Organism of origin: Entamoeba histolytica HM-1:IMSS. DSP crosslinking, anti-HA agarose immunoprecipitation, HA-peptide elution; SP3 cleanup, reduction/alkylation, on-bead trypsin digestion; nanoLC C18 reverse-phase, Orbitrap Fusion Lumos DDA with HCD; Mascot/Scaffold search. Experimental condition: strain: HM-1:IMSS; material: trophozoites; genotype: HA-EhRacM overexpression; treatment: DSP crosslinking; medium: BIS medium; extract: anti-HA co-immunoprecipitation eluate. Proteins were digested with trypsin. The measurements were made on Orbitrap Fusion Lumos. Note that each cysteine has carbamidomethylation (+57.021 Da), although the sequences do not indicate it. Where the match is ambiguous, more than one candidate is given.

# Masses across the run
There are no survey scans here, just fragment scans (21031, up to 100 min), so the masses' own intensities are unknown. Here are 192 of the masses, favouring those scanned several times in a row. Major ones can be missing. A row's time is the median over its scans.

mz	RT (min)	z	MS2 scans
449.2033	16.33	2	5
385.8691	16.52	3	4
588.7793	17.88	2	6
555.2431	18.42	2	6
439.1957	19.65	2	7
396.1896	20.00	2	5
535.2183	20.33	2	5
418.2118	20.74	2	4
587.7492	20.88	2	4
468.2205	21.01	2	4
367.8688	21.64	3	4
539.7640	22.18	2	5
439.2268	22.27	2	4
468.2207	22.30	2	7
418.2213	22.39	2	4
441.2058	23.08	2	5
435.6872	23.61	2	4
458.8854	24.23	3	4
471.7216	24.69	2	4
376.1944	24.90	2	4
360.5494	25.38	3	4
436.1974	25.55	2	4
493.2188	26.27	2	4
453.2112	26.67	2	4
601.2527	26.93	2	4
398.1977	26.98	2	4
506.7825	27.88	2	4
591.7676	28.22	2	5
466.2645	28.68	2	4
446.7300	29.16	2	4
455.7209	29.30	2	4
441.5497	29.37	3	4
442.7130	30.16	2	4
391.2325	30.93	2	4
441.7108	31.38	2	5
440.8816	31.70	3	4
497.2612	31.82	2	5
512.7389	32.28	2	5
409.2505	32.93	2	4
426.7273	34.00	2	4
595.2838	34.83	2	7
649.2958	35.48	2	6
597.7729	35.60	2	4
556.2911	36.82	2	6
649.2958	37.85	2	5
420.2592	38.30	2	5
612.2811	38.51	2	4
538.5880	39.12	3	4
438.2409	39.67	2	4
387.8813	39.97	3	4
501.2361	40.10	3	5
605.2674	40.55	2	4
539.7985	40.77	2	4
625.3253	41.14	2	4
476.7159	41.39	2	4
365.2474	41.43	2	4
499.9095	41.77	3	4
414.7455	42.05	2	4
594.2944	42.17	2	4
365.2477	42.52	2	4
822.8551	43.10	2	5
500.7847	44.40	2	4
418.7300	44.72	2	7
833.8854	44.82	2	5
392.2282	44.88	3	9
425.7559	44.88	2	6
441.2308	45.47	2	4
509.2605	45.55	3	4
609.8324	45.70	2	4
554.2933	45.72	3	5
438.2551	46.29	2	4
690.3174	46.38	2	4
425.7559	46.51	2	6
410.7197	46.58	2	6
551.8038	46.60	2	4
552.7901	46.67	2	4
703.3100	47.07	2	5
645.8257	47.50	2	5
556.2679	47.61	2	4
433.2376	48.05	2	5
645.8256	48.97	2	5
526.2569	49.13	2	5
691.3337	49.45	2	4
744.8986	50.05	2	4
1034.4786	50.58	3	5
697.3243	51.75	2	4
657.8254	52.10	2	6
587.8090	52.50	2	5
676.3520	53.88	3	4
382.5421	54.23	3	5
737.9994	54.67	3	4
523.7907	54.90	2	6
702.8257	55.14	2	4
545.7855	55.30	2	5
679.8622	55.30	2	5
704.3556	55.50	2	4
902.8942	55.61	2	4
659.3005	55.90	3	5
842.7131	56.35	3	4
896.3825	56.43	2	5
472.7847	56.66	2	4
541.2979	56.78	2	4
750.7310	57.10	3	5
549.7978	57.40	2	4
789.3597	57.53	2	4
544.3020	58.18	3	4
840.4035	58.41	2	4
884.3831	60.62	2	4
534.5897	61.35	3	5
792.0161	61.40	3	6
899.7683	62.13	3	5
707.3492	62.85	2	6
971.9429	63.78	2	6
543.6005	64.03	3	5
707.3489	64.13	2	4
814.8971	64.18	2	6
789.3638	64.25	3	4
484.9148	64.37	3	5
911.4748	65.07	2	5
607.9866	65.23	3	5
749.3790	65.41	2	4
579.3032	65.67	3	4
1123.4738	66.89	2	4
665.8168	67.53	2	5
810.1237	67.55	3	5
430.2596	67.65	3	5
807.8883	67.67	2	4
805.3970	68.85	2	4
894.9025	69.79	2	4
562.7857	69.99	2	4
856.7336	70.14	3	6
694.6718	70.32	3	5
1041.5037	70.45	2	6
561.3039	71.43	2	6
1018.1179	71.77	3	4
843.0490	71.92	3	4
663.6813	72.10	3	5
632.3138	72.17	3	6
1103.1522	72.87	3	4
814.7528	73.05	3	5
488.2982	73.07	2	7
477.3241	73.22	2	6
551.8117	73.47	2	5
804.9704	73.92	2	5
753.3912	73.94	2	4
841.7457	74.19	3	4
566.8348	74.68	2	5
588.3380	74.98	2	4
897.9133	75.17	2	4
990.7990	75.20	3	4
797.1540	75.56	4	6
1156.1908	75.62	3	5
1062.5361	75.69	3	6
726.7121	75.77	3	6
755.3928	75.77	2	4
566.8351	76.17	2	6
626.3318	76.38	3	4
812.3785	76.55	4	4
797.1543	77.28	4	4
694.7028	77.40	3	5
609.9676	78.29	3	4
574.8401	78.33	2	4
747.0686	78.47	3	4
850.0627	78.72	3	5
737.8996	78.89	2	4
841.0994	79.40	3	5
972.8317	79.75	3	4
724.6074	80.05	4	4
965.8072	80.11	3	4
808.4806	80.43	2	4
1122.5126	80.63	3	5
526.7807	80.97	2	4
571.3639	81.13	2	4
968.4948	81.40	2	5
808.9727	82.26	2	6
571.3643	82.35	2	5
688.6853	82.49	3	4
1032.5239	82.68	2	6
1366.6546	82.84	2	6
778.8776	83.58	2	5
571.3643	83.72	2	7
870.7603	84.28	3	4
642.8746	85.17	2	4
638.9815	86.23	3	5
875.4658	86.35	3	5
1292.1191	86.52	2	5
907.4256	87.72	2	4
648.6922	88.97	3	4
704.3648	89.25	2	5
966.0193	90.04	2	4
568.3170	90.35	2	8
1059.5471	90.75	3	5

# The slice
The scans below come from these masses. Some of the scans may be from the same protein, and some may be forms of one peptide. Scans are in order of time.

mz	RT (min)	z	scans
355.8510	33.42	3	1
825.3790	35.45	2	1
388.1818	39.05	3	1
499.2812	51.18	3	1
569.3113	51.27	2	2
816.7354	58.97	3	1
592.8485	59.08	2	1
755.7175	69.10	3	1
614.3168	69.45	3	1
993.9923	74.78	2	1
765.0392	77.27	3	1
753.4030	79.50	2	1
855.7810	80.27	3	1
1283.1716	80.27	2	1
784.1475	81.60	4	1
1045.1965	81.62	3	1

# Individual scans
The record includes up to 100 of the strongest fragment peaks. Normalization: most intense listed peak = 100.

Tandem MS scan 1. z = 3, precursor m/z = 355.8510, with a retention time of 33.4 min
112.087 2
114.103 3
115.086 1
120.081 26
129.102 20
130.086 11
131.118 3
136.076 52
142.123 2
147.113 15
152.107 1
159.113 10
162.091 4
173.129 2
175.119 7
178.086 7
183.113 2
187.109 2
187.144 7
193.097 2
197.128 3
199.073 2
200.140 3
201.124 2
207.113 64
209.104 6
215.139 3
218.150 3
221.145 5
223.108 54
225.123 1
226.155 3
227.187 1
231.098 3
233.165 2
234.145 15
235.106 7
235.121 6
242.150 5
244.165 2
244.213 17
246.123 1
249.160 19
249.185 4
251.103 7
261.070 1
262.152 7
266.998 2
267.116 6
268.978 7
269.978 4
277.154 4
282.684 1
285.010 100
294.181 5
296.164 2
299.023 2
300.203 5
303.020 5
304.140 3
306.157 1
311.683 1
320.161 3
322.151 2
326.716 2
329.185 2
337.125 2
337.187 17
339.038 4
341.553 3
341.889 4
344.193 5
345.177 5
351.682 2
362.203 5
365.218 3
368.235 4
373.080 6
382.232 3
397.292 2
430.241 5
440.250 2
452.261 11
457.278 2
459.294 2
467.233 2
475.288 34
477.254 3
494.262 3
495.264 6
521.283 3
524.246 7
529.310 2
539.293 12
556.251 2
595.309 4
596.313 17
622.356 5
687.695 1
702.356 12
Peptide: SYLYSPHAK [90%]
Protein: Translation initiation factor beta propellor-like domain-containing protein (EHI_189410, C4M4M5)
Ion assignments:
* 129.102 = y_1-H2O
* 130.086 = y_1-NH3
* 136.076 = Y immonium
* 147.113 = y_1
* 200.140 = y_2-H2O
* 201.124 = y_2-NH3
* 218.150 = y_2
* 223.108 = a_2
* 251.103 = b_2
* 304.140 = SPH-H2O internal
* 306.157 = PHA internal
* 322.151 = SPH internal
* 351.682 = y_6++
* 452.261 = y_4
* 521.283 = y_5-H2O
* 539.293 = y_5
* 702.356 = y_6

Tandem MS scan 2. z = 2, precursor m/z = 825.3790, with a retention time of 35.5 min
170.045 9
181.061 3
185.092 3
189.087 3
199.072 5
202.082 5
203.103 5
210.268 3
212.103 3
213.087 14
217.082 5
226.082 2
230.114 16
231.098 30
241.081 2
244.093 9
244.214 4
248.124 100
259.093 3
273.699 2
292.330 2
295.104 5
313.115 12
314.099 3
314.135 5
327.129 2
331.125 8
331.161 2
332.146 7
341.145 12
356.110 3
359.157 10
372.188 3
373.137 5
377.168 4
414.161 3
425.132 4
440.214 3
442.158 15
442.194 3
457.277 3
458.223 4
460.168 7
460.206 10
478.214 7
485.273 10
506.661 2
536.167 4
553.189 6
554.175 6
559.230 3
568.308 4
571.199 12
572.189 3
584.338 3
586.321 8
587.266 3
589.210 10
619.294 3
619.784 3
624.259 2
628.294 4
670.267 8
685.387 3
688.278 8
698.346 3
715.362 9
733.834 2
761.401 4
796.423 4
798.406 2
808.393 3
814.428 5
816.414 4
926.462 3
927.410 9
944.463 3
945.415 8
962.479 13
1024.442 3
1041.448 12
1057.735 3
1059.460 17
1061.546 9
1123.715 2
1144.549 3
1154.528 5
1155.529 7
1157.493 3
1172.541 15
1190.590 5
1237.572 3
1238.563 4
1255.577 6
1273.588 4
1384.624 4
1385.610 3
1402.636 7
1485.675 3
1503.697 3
Peptide: ESNEEVKENITETQ [99%]
Protein: Translation initiation factor beta propellor-like domain-containing protein (EHI_189410, C4M4M5)
Ion assignments:
* 189.087 = a_2
* 199.072 = b_2-H2O
* 202.082 = SN internal
* 217.082 = b_2
* 226.082 = NE-H2O internal
* 230.114 = y_2-H2O
* 231.098 = y_2-NH3
* 241.081 = EE-H2O internal
* 244.093 = NE internal
* 248.124 = y_2
* 259.093 = EE internal
* 313.115 = b_3-H2O
* 314.099 = b_3-NH3
* 314.135 = TET-H2O internal
* 331.125 = b_3
* 332.146 = TET internal
* 359.157 = y_3-H2O
* 372.188 = KEN internal
* 373.137 = NEE internal
* 377.168 = y_3
* 442.158 = b_4-H2O
* 458.223 = ENIT internal
* 460.168 = b_4
* 460.206 = y_4-H2O
* 478.214 = y_4
* 485.273 = KENI internal
* 571.199 = b_5-H2O
* 572.189 = b_5-NH3
* 589.210 = b_5
* 628.294 = b_11-H2O++
* 670.267 = b_6-H2O
* 688.278 = b_6
* 927.410 = b_8-H2O
* 944.463 = y_8-H2O
* 945.415 = b_8
* 962.479 = y_8
* 1041.448 = b_9-H2O
* 1059.460 = b_9
* 1061.546 = y_9
* 1144.549 = a_10
* 1154.528 = b_10-H2O
* 1155.529 = b_10-H2O M+1
* 1172.541 = b_10
* 1190.590 = y_10
* 1255.577 = b_11-H2O
* 1273.588 = b_11
* 1384.624 = b_12-H2O
* 1385.610 = b_12-NH3
* 1402.636 = b_12
* 1485.675 = b_13-H2O

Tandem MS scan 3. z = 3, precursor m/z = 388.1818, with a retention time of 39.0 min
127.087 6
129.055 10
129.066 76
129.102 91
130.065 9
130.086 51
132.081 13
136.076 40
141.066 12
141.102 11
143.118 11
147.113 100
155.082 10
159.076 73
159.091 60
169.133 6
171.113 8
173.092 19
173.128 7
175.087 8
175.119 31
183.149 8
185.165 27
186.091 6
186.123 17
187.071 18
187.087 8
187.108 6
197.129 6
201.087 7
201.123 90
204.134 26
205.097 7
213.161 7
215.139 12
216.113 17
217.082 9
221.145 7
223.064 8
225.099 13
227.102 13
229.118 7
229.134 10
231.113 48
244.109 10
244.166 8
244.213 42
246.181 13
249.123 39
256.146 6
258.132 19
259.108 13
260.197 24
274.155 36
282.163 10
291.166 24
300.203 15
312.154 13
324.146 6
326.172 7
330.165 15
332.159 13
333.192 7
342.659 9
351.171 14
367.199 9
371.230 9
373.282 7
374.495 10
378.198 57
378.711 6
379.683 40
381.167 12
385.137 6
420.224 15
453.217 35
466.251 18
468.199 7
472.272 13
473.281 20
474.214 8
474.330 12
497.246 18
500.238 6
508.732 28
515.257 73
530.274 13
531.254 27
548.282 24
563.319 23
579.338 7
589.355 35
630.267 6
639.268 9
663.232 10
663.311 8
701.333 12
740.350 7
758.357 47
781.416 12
Peptide: GAEFGWHSSGK [99%]
Protein: Translation initiation factor beta propellor-like domain-containing protein (EHI_189410, C4M4M5)
Ion assignments:
* 129.066 = b_2
* 129.102 = y_1-H2O
* 130.086 = y_1-NH3
* 147.113 = y_1
* 159.091 = W immonium
* 186.123 = y_2-H2O
* 187.108 = y_2-NH3
* 204.134 = y_2
* 249.123 = y_5-H2O++
* 258.132 = y_5++
* 291.166 = y_3
* 342.659 = y_6-NH3++
* 351.171 = y_6++
* 378.198 = y_4
* 379.683 = y_7++
* 381.167 = GWH internal
* 453.217 = y_8++
* 468.199 = GWHS internal
* 497.246 = y_5-H2O
* 508.732 = y_9-H2O++
* 515.257 = y_5
* 630.267 = b_6-H2O
* 701.333 = y_6
* 740.350 = y_7-H2O
* 758.357 = y_7

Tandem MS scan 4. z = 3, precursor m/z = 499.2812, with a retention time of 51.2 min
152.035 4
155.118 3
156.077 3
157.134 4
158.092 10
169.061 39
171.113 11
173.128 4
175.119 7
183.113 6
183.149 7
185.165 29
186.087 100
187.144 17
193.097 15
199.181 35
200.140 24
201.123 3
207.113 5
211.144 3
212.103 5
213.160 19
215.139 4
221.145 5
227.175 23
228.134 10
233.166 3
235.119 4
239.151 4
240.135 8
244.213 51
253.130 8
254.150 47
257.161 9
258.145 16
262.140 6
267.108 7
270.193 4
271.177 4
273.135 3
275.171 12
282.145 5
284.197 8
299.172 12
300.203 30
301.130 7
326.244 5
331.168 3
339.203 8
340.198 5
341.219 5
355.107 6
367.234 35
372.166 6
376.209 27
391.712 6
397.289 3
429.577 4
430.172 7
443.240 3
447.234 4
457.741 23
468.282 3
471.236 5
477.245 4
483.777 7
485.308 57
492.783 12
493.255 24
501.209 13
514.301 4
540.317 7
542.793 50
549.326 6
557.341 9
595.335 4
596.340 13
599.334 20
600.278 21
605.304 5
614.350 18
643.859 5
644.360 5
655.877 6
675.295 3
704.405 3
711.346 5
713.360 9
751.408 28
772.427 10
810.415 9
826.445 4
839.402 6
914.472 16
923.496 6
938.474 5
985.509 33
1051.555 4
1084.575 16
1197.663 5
Peptide: ANIIVAYHEPLQK [99%]
Protein: Translation initiation factor beta propellor-like domain-containing protein (EHI_189410, C4M4M5)
Ion assignments:
* 158.092 = a_2
* 169.061 = b_2-NH3
* 171.113 = VA internal
* 183.149 = PL-CO internal
* 185.165 = IV-CO internal
* 186.087 = b_2
* 199.181 = II-CO internal
* 200.140 = NI-CO internal
* 211.144 = PL internal
* 213.160 = IV internal
* 227.175 = II internal
* 228.134 = NI internal
* 257.161 = y_2-H2O
* 258.145 = y_2-NH3
* 267.108 = HE internal
* 271.177 = a_3
* 273.135 = YH-CO internal
* 275.171 = y_2
* 282.145 = b_3-NH3
* 284.197 = IVA internal
* 299.172 = b_3
* 301.130 = YH internal
* 326.244 = IIV internal
* 339.203 = PLQ internal
* 341.219 = NII internal
* 372.166 = AYH internal
* 376.209 = y_6++
* 430.172 = YHE internal
* 457.741 = y_7++
* 468.282 = y_4-NH3
* 471.236 = VAYH internal
* 477.245 = HEPL internal
* 485.308 = y_4
* 493.255 = y_8++
* 501.209 = AYHE internal
* 542.793 = y_9++
* 596.340 = y_5-H2O
* 599.334 = y_10++
* 614.350 = y_5
* 655.877 = y_11++
* 751.408 = y_6
* 914.472 = y_7
* 985.509 = y_8
* 1084.575 = y_9
* 1197.663 = y_10

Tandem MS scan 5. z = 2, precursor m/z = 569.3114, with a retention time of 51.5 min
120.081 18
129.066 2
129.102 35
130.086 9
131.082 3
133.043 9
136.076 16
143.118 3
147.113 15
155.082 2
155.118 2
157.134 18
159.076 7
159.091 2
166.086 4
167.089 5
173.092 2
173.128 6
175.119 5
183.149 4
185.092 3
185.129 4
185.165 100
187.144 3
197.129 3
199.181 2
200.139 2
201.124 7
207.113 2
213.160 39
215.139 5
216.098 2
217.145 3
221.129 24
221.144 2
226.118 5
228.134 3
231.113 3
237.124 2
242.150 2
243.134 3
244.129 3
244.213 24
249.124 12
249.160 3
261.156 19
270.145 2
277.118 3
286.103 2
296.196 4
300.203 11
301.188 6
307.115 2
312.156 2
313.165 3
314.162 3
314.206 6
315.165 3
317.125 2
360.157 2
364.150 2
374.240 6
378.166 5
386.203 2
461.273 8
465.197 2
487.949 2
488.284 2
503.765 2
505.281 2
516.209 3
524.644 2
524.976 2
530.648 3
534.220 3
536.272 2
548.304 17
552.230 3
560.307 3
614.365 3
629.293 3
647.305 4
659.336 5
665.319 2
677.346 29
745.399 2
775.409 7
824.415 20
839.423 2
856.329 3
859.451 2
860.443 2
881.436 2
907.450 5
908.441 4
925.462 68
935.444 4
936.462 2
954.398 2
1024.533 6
Peptide: LVTFESSINK [99%]
Protein: Translation initiation factor beta propellor-like domain-containing protein (EHI_189410, C4M4M5)
Ion assignments:
* 120.081 = F immonium
* 129.102 = y_1-H2O
* 130.086 = y_1-NH3
* 147.113 = y_1
* 173.128 = VT-CO internal
* 185.165 = a_2
* 200.139 = IN-CO internal
* 201.124 = VT internal
* 213.160 = b_2
* 221.129 = TF-CO internal
* 228.134 = IN internal
* 231.113 = TF-H2O internal
* 244.129 = y_2-NH3
* 249.124 = TF internal
* 261.156 = y_2
* 277.118 = FE internal
* 296.196 = b_3-H2O
* 314.206 = b_3
* 315.165 = SIN internal
* 360.157 = TFE-H2O internal
* 364.150 = FES internal
* 374.240 = y_3
* 378.166 = TFE internal
* 461.273 = b_4
* 465.197 = TFES internal
* 503.765 = y_9-H2O++
* 548.304 = y_5
* 560.307 = precursor-H2O++
* 659.336 = b_6-H2O
* 677.346 = b_6
* 824.415 = y_7
* 859.451 = b_8-H2O
* 907.450 = y_8-H2O
* 908.441 = y_8-NH3
* 925.462 = y_8
* 1024.533 = y_9

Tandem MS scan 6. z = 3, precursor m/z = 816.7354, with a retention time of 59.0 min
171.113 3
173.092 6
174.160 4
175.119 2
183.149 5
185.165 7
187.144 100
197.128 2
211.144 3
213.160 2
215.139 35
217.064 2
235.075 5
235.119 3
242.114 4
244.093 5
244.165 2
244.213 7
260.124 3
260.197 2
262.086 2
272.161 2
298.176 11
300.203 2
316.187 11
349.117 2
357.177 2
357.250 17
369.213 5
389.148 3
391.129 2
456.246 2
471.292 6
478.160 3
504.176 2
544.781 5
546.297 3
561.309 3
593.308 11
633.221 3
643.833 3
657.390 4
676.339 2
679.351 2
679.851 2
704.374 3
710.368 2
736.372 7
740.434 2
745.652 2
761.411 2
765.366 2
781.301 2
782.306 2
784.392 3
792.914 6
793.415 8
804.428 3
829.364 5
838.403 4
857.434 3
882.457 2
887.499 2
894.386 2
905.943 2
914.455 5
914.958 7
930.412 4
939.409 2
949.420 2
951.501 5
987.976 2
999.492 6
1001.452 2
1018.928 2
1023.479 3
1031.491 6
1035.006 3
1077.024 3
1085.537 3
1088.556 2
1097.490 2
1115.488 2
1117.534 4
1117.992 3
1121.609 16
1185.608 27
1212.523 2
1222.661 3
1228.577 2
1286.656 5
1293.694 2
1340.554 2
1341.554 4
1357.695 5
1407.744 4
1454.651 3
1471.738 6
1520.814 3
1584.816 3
Peptide: TITASM(+15.99)NELNATPHFM(+15.99)SVNPIK [99%]
Protein: Translation initiation factor beta propellor-like domain-containing protein (EHI_189410, C4M4M5)
Ion assignments:
* 173.092 = TA internal
* 183.149 = PI-CO internal
* 187.144 = a_2
* 197.128 = b_2-H2O
* 211.144 = PI internal
* 215.139 = b_2
* 217.064 = SM(+15.99)-H2O internal
* 235.075 = SM(+15.99) internal
* 235.119 = PH internal
* 242.114 = TAS-H2O internal
* 244.093 = NE internal
* 260.124 = TAS internal
* 260.197 = y_2
* 262.086 = M(+15.99)N internal
* 298.176 = b_3-H2O
* 316.187 = b_3
* 349.117 = SM(+15.99)N internal
* 357.177 = NEL internal
* 357.250 = y_3
* 369.213 = b_4-H2O
* 391.129 = M(+15.99)NE internal
* 456.246 = b_5-H2O
* 471.292 = y_4
* 478.160 = SM(+15.99)NE internal
* 544.781 = y_9++
* 561.309 = y_10-CH4SO++
* 593.308 = y_10++
* 643.833 = y_11++
* 657.390 = y_6
* 679.351 = y_12++
* 679.851 = y_12++ M+1
* 704.374 = y_13-CH4SO++
* 736.372 = y_13++
* 740.434 = y_7-CH4SO
* 792.914 = y_14++
* 793.415 = y_14++ M+1
* 804.428 = y_7
* 857.434 = y_15++
* 882.457 = y_16-CH4SO++
* 887.499 = y_8-CH4SO
* 905.943 = y_16-NH3++
* 914.455 = y_16++
* 914.958 = y_16++ M+1
* 951.501 = y_8
* 987.976 = y_17++
* 999.492 = y_18-CH4SO++
* 1031.491 = y_18++
* 1085.537 = y_20-CH4SO++
* 1088.556 = y_9
* 1117.534 = y_20++
* 1121.609 = y_10-CH4SO
* 1185.608 = y_10
* 1222.661 = y_11-CH4SO
* 1286.656 = y_11
* 1293.694 = y_12-CH4SO
* 1357.695 = y_12
* 1407.744 = y_13-CH4SO
* 1471.738 = y_13
* 1520.814 = y_14-CH4SO
* 1584.816 = y_14

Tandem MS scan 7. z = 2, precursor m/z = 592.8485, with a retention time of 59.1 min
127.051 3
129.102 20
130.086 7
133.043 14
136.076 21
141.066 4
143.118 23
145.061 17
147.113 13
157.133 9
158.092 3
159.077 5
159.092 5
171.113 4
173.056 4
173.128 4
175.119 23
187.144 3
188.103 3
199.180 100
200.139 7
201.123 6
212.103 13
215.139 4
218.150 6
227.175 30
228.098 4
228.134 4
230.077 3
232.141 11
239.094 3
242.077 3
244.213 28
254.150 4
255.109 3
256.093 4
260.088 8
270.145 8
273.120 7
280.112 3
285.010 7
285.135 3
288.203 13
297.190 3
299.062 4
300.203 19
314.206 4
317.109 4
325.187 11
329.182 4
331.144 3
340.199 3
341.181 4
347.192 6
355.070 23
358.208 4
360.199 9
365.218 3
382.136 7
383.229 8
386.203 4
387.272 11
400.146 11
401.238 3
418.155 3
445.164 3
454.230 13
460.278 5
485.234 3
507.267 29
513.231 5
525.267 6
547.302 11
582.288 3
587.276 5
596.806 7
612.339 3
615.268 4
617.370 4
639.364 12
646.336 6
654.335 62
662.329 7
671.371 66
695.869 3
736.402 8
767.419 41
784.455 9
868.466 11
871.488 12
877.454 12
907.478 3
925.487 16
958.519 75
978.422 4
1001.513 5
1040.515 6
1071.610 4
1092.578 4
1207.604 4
Peptide: LISSLPNIEAK [99%]
Protein: Translation initiation factor beta propellor-like domain-containing protein (EHI_189410, C4M4M5)
Ion assignments:
* 129.102 = y_1-H2O
* 130.086 = y_1-NH3
* 147.113 = y_1
* 199.180 = a_2
* 200.139 = y_2-H2O
* 201.123 = y_2-NH3
* 212.103 = PN internal
* 218.150 = y_2
* 227.175 = b_2
* 228.134 = NI internal
* 314.206 = b_3
* 325.187 = LPN internal
* 329.182 = y_3-H2O
* 347.192 = y_3
* 383.229 = b_4-H2O
* 401.238 = b_4
* 454.230 = PNIE internal
* 460.278 = y_4
* 525.267 = PNIEA internal
* 671.371 = y_6
* 784.455 = y_7
* 871.488 = y_8
* 958.519 = y_9
* 1071.610 = y_10

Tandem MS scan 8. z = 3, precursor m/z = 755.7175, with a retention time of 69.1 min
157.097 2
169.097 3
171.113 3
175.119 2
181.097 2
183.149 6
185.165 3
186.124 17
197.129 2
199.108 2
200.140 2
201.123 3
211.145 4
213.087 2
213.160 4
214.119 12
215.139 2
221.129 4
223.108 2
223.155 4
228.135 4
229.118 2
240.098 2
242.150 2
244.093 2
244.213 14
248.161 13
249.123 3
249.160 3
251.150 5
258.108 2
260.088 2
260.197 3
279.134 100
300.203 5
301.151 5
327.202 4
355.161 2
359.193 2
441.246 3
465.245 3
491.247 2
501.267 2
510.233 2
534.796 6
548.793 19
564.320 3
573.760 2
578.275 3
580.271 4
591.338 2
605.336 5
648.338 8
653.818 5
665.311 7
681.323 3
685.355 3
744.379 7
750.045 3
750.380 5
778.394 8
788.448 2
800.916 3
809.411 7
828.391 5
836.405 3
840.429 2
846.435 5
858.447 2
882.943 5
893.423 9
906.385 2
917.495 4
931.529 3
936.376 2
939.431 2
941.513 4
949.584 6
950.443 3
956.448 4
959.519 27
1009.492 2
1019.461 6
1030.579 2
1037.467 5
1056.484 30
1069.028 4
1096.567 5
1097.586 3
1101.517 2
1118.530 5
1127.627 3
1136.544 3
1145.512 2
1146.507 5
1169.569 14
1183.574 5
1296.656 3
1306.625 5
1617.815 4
Peptide: KGDSLFPTLHIYDISSNETK [99%]
Protein: Translation initiation factor beta propellor-like domain-containing protein (EHI_189410, C4M4M5)
Ion assignments:
* 169.097 = b_2-NH3
* 171.113 = PT-CO internal
* 181.097 = PT-H2O internal
* 186.124 = b_2
* 197.129 = TL-H2O internal
* 199.108 = PT internal
* 201.123 = SL internal
* 215.139 = TL internal
* 223.155 = LH-CO internal
* 229.118 = DI internal
* 244.093 = NE internal
* 248.161 = y_2
* 251.150 = LH internal
* 260.088 = GDS internal
* 301.151 = b_3
* 359.193 = y_3-H2O
* 491.247 = y_4
* 501.267 = b_5
* 548.793 = b_10++
* 578.275 = y_5
* 605.336 = b_11++
* 648.338 = b_6
* 653.818 = y_11++
* 665.311 = y_6
* 744.379 = b_13++
* 750.045 = precursor-NH3+++
* 750.380 = precursor-NH3+++ M+1
* 778.394 = y_7
* 800.916 = b_14++
* 809.411 = y_14++
* 846.435 = b_8
* 882.943 = y_15++
* 893.423 = y_8
* 931.529 = a_9
* 941.513 = b_9-H2O
* 959.519 = b_9
* 1009.492 = b_18++
* 1056.484 = y_9
* 1069.028 = y_19++
* 1169.569 = y_10
* 1306.625 = y_11
* 1617.815 = y_14

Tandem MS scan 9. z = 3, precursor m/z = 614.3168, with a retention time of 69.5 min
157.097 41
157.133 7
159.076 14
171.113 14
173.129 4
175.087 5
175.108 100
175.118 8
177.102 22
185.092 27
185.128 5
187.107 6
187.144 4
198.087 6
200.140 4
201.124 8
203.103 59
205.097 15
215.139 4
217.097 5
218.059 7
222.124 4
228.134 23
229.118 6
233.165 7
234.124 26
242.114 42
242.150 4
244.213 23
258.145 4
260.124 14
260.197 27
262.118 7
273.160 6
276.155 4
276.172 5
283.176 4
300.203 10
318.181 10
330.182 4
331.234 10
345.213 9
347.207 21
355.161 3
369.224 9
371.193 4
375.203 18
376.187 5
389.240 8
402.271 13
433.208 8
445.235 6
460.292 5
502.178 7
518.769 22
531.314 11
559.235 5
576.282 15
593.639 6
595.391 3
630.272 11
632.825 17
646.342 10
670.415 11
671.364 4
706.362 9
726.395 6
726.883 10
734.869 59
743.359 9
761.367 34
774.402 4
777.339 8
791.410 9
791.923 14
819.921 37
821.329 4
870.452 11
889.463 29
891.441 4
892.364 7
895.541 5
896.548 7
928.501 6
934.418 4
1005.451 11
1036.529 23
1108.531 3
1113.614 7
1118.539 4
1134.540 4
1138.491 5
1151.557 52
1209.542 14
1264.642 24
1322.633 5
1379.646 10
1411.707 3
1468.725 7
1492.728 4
Peptide: TTGIGFIDFKDDEAAIK [99%]
Protein: Translation initiation factor beta propellor-like domain-containing protein (EHI_189410, C4M4M5)
Ion assignments:
* 157.133 = AI-CO internal
* 159.076 = TG internal
* 171.113 = GI internal
* 175.108 = a_2
* 177.102 = GF-CO internal
* 185.092 = b_2-H2O
* 185.128 = AI internal
* 201.124 = ID-CO internal
* 203.103 = b_2
* 205.097 = GF internal
* 228.134 = GIG internal
* 229.118 = ID internal
* 242.114 = b_3-H2O
* 260.124 = b_3
* 260.197 = y_2
* 276.172 = FK internal
* 318.181 = IGF internal
* 331.234 = y_3
* 375.203 = GIGF internal
* 376.187 = FID internal
* 402.271 = y_4
* 433.208 = GFID internal
* 445.235 = y_8++
* 518.769 = y_9++
* 531.314 = y_5
* 576.282 = y_10++
* 632.825 = y_11++
* 646.342 = y_6
* 706.362 = y_12++
* 734.869 = y_13++
* 743.359 = y_7-H2O
* 761.367 = y_7
* 791.410 = y_14++
* 819.921 = y_15++
* 870.452 = y_16++
* 889.463 = y_8
* 1036.529 = y_9
* 1134.540 = y_10-NH3
* 1151.557 = y_10
* 1264.642 = y_11
* 1411.707 = y_12
* 1468.725 = y_13

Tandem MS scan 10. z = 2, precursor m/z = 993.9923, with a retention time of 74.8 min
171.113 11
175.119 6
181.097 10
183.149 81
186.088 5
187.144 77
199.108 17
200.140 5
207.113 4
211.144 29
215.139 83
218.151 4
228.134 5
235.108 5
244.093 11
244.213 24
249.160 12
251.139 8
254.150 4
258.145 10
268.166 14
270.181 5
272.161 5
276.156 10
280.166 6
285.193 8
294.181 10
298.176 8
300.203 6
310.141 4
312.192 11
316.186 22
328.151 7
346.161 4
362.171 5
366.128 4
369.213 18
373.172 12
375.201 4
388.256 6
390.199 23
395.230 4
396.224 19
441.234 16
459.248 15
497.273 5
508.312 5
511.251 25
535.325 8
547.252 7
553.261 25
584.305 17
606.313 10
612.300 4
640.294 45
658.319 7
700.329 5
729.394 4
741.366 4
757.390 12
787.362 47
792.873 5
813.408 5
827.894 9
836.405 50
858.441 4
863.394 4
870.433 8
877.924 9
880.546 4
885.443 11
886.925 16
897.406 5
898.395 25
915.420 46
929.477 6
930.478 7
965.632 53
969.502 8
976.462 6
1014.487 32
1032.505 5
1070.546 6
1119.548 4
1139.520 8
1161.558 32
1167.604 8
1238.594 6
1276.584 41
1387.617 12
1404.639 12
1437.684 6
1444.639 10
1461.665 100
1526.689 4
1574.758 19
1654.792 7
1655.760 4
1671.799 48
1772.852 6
Peptide: TLTPIGQDFVQFSYNEK [99%]
Protein: Translation initiation factor beta propellor-like domain-containing protein (EHI_189410, C4M4M5)
Ion assignments:
* 171.113 = IG internal
* 181.097 = TP-H2O internal
* 183.149 = PI-CO internal
* 186.088 = GQ internal
* 187.144 = a_2
* 199.108 = TP internal
* 200.140 = VQ-CO internal
* 207.113 = FS-CO internal
* 211.144 = PI internal
* 215.139 = b_2
* 228.134 = VQ internal
* 235.108 = FS internal
* 244.093 = QD internal
* 258.145 = y_2-H2O
* 268.166 = PIG internal
* 276.156 = y_2
* 294.181 = LTP-H2O internal
* 298.176 = b_3-H2O
* 312.192 = LTP internal
* 316.186 = b_3
* 362.171 = DFV internal
* 369.213 = TPIG internal
* 373.172 = y_3-NH3
* 375.201 = FVQ internal
* 390.199 = y_3
* 395.230 = b_4-H2O
* 396.224 = PIGQ internal
* 508.312 = b_5-H2O
* 511.251 = PIGQD internal
* 553.261 = y_4
* 640.294 = y_5
* 658.319 = PIGQDF internal
* 787.362 = y_6
* 827.894 = y_14-NH3++
* 836.405 = y_14++
* 877.924 = y_15-H2O++
* 886.925 = y_15++
* 897.406 = y_7-H2O
* 898.395 = y_7-NH3
* 915.420 = y_7
* 1014.487 = y_8
* 1161.558 = y_9
* 1276.584 = y_10
* 1387.617 = y_11-NH3
* 1404.639 = y_11
* 1444.639 = y_12-NH3
* 1461.665 = y_12
* 1574.758 = y_13
* 1671.799 = y_14
* 1772.852 = y_15

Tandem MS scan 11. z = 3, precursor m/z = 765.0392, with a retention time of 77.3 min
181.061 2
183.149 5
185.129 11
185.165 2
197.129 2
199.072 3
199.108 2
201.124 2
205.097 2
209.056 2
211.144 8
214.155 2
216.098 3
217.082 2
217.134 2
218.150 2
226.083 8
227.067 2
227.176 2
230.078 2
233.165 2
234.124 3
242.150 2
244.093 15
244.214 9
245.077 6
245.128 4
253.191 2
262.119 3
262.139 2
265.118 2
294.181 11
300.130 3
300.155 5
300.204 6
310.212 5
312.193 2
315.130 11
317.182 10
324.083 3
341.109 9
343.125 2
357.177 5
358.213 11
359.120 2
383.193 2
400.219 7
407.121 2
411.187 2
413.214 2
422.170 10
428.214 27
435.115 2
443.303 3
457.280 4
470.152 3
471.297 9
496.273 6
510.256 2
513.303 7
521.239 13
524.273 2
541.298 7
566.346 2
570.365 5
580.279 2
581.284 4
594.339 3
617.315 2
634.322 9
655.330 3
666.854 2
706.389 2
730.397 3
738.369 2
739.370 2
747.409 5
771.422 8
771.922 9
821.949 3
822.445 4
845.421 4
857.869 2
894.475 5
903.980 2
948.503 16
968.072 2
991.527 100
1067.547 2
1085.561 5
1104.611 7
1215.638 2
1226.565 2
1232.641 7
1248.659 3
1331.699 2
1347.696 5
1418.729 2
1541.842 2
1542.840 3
Peptide: ENDEYTPLVFHPIEVTDFK [99%]
Protein: Translation initiation factor beta propellor-like domain-containing protein (EHI_189410, C4M4M5)
Ion assignments:
* 216.098 = a_2
* 226.083 = b_2-H2O
* 227.067 = b_2-NH3
* 244.093 = b_2
* 294.181 = y_2
* 341.109 = b_3-H2O
* 359.120 = b_3
* 470.152 = b_4-H2O
* 510.256 = y_4
* 738.369 = y_6
* 771.422 = y_13++
* 771.922 = y_13++ M+1
* 821.949 = y_14++
* 822.445 = y_14++ M+1
* 894.475 = y_15-H2O++
* 948.503 = y_8
* 1067.547 = y_9-H2O
* 1085.561 = y_9
* 1232.641 = y_10
* 1331.699 = y_11
* 1541.842 = y_13
* 1542.840 = y_13 M+1

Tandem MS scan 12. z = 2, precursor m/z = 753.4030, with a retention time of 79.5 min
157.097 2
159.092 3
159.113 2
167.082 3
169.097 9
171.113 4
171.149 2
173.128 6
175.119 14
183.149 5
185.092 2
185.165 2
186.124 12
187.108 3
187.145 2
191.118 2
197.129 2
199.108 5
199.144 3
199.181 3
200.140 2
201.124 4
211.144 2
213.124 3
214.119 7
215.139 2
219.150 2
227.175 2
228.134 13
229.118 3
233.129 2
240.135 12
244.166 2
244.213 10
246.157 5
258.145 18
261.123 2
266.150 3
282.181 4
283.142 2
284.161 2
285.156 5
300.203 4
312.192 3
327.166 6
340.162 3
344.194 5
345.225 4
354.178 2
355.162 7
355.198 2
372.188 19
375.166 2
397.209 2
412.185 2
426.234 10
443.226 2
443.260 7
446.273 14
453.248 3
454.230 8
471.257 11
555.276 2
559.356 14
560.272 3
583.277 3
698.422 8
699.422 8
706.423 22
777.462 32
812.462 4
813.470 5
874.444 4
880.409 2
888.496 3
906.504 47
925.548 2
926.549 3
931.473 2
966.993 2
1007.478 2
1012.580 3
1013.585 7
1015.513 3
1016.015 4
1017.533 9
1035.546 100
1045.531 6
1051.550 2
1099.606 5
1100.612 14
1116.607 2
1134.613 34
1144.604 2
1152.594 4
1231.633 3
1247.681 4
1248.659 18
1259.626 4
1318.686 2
Peptide: SGLNVEEAFLTVAR [99%]
Protein: Ras-related protein Rab-7b (EHI_189990, C4M717)
Ion assignments:
* 171.113 = GL internal
* 173.128 = TV-CO internal
* 175.119 = y_1
* 186.124 = NV-CO internal
* 187.145 = LT-CO internal
* 197.129 = LT-H2O internal
* 200.140 = LN-CO internal
* 201.124 = TV internal
* 214.119 = NV internal
* 215.139 = LT internal
* 228.134 = LN internal
* 229.118 = VE internal
* 240.135 = b_3-H2O
* 246.157 = y_2
* 258.145 = b_3
* 285.156 = GLN internal
* 344.194 = a_4
* 345.225 = y_3
* 354.178 = b_4-H2O
* 355.162 = b_4-NH3
* 372.188 = b_4
* 443.260 = a_5
* 446.273 = y_4
* 453.248 = b_5-H2O
* 454.230 = b_5-NH3
* 471.257 = b_5
* 559.356 = y_5
* 583.277 = b_6-NH3
* 706.423 = y_6
* 777.462 = y_7
* 888.496 = y_8-H2O
* 906.504 = y_8
* 1017.533 = y_9-H2O
* 1035.546 = y_9
* 1116.607 = y_10-H2O
* 1134.613 = y_10
* 1231.633 = y_11-NH3
* 1248.659 = y_11

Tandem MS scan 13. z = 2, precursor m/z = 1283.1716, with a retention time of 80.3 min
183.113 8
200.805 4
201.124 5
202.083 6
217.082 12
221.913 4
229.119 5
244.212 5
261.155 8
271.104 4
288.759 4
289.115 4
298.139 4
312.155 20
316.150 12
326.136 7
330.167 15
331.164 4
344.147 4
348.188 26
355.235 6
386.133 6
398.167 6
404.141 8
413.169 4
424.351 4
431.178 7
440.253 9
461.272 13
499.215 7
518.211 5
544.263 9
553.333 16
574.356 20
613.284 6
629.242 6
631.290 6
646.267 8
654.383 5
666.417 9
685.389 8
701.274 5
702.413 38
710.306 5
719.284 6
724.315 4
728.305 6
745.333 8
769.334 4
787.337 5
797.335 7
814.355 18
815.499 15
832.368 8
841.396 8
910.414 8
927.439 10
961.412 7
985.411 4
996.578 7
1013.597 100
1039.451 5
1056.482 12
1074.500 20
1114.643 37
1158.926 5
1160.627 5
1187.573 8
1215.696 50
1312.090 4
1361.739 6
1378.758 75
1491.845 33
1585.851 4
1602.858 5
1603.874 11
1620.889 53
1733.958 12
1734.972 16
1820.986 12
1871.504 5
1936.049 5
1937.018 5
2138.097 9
Peptide: ISEVDSNSIEIYTTPTIQLLSNK [99%]
Protein: Translation initiation factor beta propellor-like domain-containing protein (EHI_189410, C4M4M5)
Ion assignments:
* 183.113 = b_2-H2O
* 201.124 = b_2
* 202.083 = SN internal
* 217.082 = SE internal
* 229.119 = EV internal
* 261.155 = y_2
* 271.104 = SNS-H2O internal
* 289.115 = SNS internal
* 298.139 = SEV-H2O internal
* 312.155 = b_3-H2O
* 316.150 = SEV internal
* 326.136 = EVD-H2O internal
* 330.167 = b_3
* 331.164 = y_3-NH3
* 344.147 = EVD internal
* 348.188 = y_3
* 355.235 = IQL internal
* 404.141 = DSNS internal
* 431.178 = SEVD internal
* 440.253 = PTIQ internal
* 461.272 = y_4
* 544.263 = b_5
* 553.333 = PTIQL internal
* 574.356 = y_5
* 613.284 = b_6-H2O
* 631.290 = b_6
* 666.417 = PTIQLL internal
* 685.389 = y_6-NH3
* 702.413 = y_6
* 728.305 = b_7-NH3
* 745.333 = b_7
* 814.355 = b_8-H2O
* 815.499 = y_7
* 832.368 = b_8
* 927.439 = b_9-H2O
* 996.578 = y_9-NH3
* 1013.597 = y_9
* 1056.482 = b_10-H2O
* 1074.500 = b_10
* 1114.643 = y_10
* 1187.573 = b_11
* 1215.696 = y_11
* 1361.739 = y_12-NH3
* 1378.758 = y_12
* 1491.845 = y_13
* 1602.858 = y_14-H2O
* 1603.874 = y_14-NH3
* 1620.889 = y_14
* 1733.958 = y_15
* 1734.972 = y_15 M+1
* 1820.986 = y_16

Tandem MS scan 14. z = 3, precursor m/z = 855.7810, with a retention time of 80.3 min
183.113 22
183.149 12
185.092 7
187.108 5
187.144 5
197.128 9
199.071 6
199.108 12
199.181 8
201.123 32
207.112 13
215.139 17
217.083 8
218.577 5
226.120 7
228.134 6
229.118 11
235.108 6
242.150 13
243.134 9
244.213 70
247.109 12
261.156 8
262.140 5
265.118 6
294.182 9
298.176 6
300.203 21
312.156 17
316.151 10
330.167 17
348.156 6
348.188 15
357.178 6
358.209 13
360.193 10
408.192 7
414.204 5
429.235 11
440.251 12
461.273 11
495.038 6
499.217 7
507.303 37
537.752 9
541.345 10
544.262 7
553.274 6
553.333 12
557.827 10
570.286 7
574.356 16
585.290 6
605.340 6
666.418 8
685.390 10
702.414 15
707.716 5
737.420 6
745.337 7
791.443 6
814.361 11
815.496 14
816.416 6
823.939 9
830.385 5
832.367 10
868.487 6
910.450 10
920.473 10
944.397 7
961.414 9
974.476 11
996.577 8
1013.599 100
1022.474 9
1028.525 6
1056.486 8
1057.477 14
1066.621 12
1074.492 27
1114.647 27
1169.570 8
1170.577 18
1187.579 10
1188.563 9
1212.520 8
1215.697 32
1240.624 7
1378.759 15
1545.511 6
Same neutral mass as scan 13, in a different charge state and at about the same time. Recurring here: that scan's y_4, y_5, y_6, y_7, y_9, y_10, y_11 and y_12.
Peptide: ISEVDSNSIEIYTTPTIQLLSNK [99%]
Protein: Translation initiation factor beta propellor-like domain-containing protein (EHI_189410, C4M4M5)
Ion assignments:
* 183.113 = b_2-H2O
* 187.144 = TI-CO internal
* 197.128 = TI-H2O internal
* 199.071 = SE-H2O internal
* 199.108 = TP internal
* 201.123 = b_2
* 215.139 = TI internal
* 217.083 = SE internal
* 229.118 = EV internal
* 242.150 = IQ internal
* 243.134 = IE internal
* 247.109 = YT-H2O internal
* 261.156 = y_2
* 265.118 = YT internal
* 312.156 = b_3-H2O
* 316.151 = SEV internal
* 330.167 = b_3
* 348.188 = y_3
* 429.235 = b_4
* 440.251 = PTIQ internal
* 461.273 = y_4
* 507.303 = y_9++
* 544.262 = b_5
* 553.333 = PTIQL internal
* 557.827 = y_10++
* 574.356 = y_5
* 666.418 = PTIQLL internal
* 685.390 = y_6-NH3
* 702.414 = y_6
* 737.420 = y_13-H2O++
* 745.337 = b_7
* 814.361 = b_8-H2O
* 815.496 = y_7
* 832.367 = b_8
* 996.577 = y_9-NH3
* 1013.599 = y_9
* 1056.486 = b_10-H2O
* 1057.477 = b_10-NH3
* 1074.492 = b_10
* 1114.647 = y_10
* 1169.570 = b_11-H2O
* 1187.579 = b_11
* 1215.697 = y_11
* 1378.759 = y_12

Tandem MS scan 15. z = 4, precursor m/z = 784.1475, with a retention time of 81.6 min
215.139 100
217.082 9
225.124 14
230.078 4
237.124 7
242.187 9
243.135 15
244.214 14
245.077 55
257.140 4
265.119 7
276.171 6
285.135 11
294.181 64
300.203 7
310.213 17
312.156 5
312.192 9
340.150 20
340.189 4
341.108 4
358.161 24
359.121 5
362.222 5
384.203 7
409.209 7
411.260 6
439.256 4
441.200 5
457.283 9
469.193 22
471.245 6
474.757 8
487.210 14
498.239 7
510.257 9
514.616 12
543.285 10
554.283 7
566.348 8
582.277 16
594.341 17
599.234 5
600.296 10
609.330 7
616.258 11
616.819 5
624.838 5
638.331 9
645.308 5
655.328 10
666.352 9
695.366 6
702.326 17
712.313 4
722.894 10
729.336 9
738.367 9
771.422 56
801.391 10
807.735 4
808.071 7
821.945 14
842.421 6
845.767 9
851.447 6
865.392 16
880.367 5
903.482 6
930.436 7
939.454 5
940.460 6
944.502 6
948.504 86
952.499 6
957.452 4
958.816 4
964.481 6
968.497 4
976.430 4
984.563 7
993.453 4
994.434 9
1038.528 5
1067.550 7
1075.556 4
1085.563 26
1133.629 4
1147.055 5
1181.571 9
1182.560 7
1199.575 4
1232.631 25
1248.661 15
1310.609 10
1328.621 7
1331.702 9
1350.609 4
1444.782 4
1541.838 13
Relative to scan 11, the neutral mass is about 840.47 Da heavier. Shared peaks include scan 11's y_6, y_8, y_9, y_10, y_11, y_13, y_13++ and y_14++. Moved by the same mass: scan 11's b_3 to 1199.575 (b_10 here).
Peptide: EIDEILKENDEYTPLVFHPIEVTDFK [99%]
Protein: Translation initiation factor beta propellor-like domain-containing protein (EHI_189410, C4M4M5)
Ion assignments:
* 215.139 = a_2
* 217.082 = TD internal
* 225.124 = b_2-H2O
* 230.078 = ND internal
* 237.124 = YT-CO internal
* 242.187 = LK internal
* 243.135 = b_2
* 245.077 = DE internal
* 257.140 = FH-CO internal
* 265.119 = YT internal
* 276.171 = y_2-H2O
* 285.135 = FH internal
* 294.181 = y_2
* 310.213 = PLV internal
* 312.192 = TPL internal
* 340.150 = b_3-H2O
* 340.189 = PIE internal
* 341.108 = END-H2O internal
* 358.161 = b_3
* 359.121 = END internal
* 384.203 = VFH internal
* 409.209 = y_3
* 411.260 = TPLV internal
* 439.256 = PIEV internal
* 457.283 = PLVF internal
* 469.193 = b_4-H2O
* 471.245 = IDEI internal
* 474.757 = y_8++
* 510.257 = y_4
* 514.616 = y_13+++
* 543.285 = y_9++
* 582.277 = b_5-H2O
* 594.341 = PLVFH internal
* 609.330 = y_5
* 616.819 = y_10++
* 655.328 = PIEVTD internal
* 666.352 = y_11++
* 695.366 = b_6-H2O
* 722.894 = y_12++
* 738.367 = y_6
* 771.422 = y_13++
* 807.735 = y_20+++
* 808.071 = y_20+++ M+1
* 821.945 = y_14++
* 842.421 = b_21+++
* 851.447 = y_7
* 903.482 = y_15++
* 948.504 = y_8
* 952.499 = b_8-H2O
* 964.481 = y_24+++
* 1067.550 = y_9-H2O
* 1085.563 = y_9
* 1147.055 = y_19++
* 1181.571 = b_10-H2O
* 1182.560 = b_10-NH3
* 1199.575 = b_10
* 1232.631 = y_10
* 1310.609 = b_11-H2O
* 1328.621 = b_11
* 1331.702 = y_11
* 1444.782 = y_12
* 1541.838 = y_13
Looks chimeric with: GPAWGNSLFEDNAEYGFGM(+15.99)FK, 3+, precursor 785.01. Ions: y_4 498.239, y_5 645.308, y_6 702.326, y_7 865.392, y_8 994.434

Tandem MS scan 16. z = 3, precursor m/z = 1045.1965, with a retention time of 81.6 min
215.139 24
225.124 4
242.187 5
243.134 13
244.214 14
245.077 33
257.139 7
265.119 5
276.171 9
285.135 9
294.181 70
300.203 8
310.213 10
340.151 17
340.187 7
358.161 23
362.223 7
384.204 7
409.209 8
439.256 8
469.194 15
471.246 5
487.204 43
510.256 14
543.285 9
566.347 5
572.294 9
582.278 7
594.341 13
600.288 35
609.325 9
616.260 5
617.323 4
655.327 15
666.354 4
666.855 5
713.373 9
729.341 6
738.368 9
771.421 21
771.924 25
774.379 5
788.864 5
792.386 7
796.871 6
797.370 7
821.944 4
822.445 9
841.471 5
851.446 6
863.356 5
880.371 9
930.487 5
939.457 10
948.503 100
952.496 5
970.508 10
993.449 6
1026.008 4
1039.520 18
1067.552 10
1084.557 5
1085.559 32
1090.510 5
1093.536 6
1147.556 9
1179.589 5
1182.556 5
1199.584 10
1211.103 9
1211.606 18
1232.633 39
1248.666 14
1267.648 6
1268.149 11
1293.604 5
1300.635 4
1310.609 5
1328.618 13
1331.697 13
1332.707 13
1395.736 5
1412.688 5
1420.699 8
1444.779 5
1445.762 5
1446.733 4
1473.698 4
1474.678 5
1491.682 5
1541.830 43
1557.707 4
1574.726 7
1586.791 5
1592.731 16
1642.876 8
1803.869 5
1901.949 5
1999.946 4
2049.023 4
Same neutral mass as scan 15, in a different charge state and at about the same time. Shared peaks include scan 15's y_9++, y_10, y_11, y_11++, y_12, y_13, y_13++ and y_14++.
Peptide: EIDEILKENDEYTPLVFHPIEVTDFK [99%]
Protein: Translation initiation factor beta propellor-like domain-containing protein (EHI_189410, C4M4M5)
Ion assignments:
* 215.139 = a_2
* 225.124 = b_2-H2O
* 242.187 = LK internal
* 243.134 = b_2
* 245.077 = DE internal
* 257.139 = FH-CO internal
* 265.119 = YT internal
* 276.171 = y_2-H2O
* 285.135 = FH internal
* 294.181 = y_2
* 310.213 = PLV internal
* 340.151 = b_3-H2O
* 340.187 = PIE internal
* 358.161 = b_3
* 384.204 = VFH internal
* 409.209 = y_3
* 439.256 = PIEV internal
* 469.194 = b_4-H2O
* 471.246 = IDEI internal
* 487.204 = b_4
* 510.256 = y_4
* 543.285 = y_9++
* 572.294 = a_5
* 582.278 = b_5-H2O
* 594.341 = PLVFH internal
* 600.288 = b_5
* 609.325 = y_5
* 655.327 = PIEVTD internal
* 666.354 = y_11++
* 666.855 = y_11++ M+1
* 713.373 = b_6
* 738.368 = y_6
* 771.421 = y_13++
* 771.924 = y_13++ M+1
* 796.871 = b_13++
* 797.370 = b_13++ M+1
* 821.944 = y_14++
* 841.471 = b_7
* 851.446 = y_7
* 930.487 = y_8-H2O
* 948.503 = y_8
* 952.496 = b_8-H2O
* 970.508 = b_8
* 1039.520 = precursor-NH3+++
* 1067.552 = y_9-H2O
* 1084.557 = b_9
* 1085.559 = y_9
* 1093.536 = b_18++
* 1182.556 = b_10-NH3
* 1199.584 = b_10
* 1211.103 = y_20++
* 1211.606 = y_20++ M+1
* 1232.633 = y_10
* 1267.648 = y_21++
* 1268.149 = y_21++ M+1
* 1300.635 = a_11
* 1310.609 = b_11-H2O
* 1328.618 = b_11
* 1331.697 = y_11
* 1332.707 = y_11 M+1
* 1420.699 = b_24++
* 1444.779 = y_12
* 1491.682 = b_12
* 1541.830 = y_13
* 1574.726 = b_13-H2O
* 1592.731 = b_13
* 1642.876 = y_14
* 1901.949 = b_16
* 2049.023 = b_17

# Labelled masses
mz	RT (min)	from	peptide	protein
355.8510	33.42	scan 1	SYLYSPHAK	Translation initiation factor beta propellor-like domain-containing protein (C4M4M5)
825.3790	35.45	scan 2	ESNEEVKENITETQ	Translation initiation factor beta propellor-like domain-containing protein (C4M4M5)
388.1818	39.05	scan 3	GAEFGWHSSGK	Translation initiation factor beta propellor-like domain-containing protein (C4M4M5)
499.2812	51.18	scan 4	ANIIVAYHEPLQK	Translation initiation factor beta propellor-like domain-containing protein (C4M4M5)
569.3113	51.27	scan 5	LVTFESSINK	Translation initiation factor beta propellor-like domain-containing protein (C4M4M5)
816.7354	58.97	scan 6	TITASM(+15.99)NELNATPHFM(+15.99)SVNPIK	Translation initiation factor beta propellor-like domain-containing protein (C4M4M5)
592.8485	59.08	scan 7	LISSLPNIEAK	Translation initiation factor beta propellor-like domain-containing protein (C4M4M5)
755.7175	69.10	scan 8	KGDSLFPTLHIYDISSNETK	Translation initiation factor beta propellor-like domain-containing protein (C4M4M5)
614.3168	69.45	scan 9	TTGIGFIDFKDDEAAIK	Translation initiation factor beta propellor-like domain-containing protein (C4M4M5)
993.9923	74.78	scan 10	TLTPIGQDFVQFSYNEK	Translation initiation factor beta propellor-like domain-containing protein (C4M4M5)
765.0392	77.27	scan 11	ENDEYTPLVFHPIEVTDFK	Translation initiation factor beta propellor-like domain-containing protein (C4M4M5)
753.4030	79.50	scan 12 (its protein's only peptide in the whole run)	SGLNVEEAFLTVAR	Ras-related protein Rab-7b (C4M717) (rests on one peptide)
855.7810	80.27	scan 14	ISEVDSNSIEIYTTPTIQLLSNK	Translation initiation factor beta propellor-like domain-containing protein (C4M4M5)
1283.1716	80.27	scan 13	ISEVDSNSIEIYTTPTIQLLSNK	Translation initiation factor beta propellor-like domain-containing protein (C4M4M5)
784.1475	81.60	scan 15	EIDEILKENDEYTPLVFHPIEVTDFK	Translation initiation factor beta propellor-like domain-containing protein (C4M4M5)
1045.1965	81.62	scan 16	EIDEILKENDEYTPLVFHPIEVTDFK	Translation initiation factor beta propellor-like domain-containing protein (C4M4M5)

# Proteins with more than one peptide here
- Scans 1, 2, 3, 4, 5, 6, 7, 8, 9, 10, 11, 13, 14, 15 and 16: 13 peptides of Translation initiation factor beta propellor-like domain-containing protein (EHI_189410, C4M4M5). These scans cover residues 67-83, 106-131, 274-290, 295-327, 334-346, 374-384, 406-427, 440-470, 529-537 and 651-664 of its 664 residues.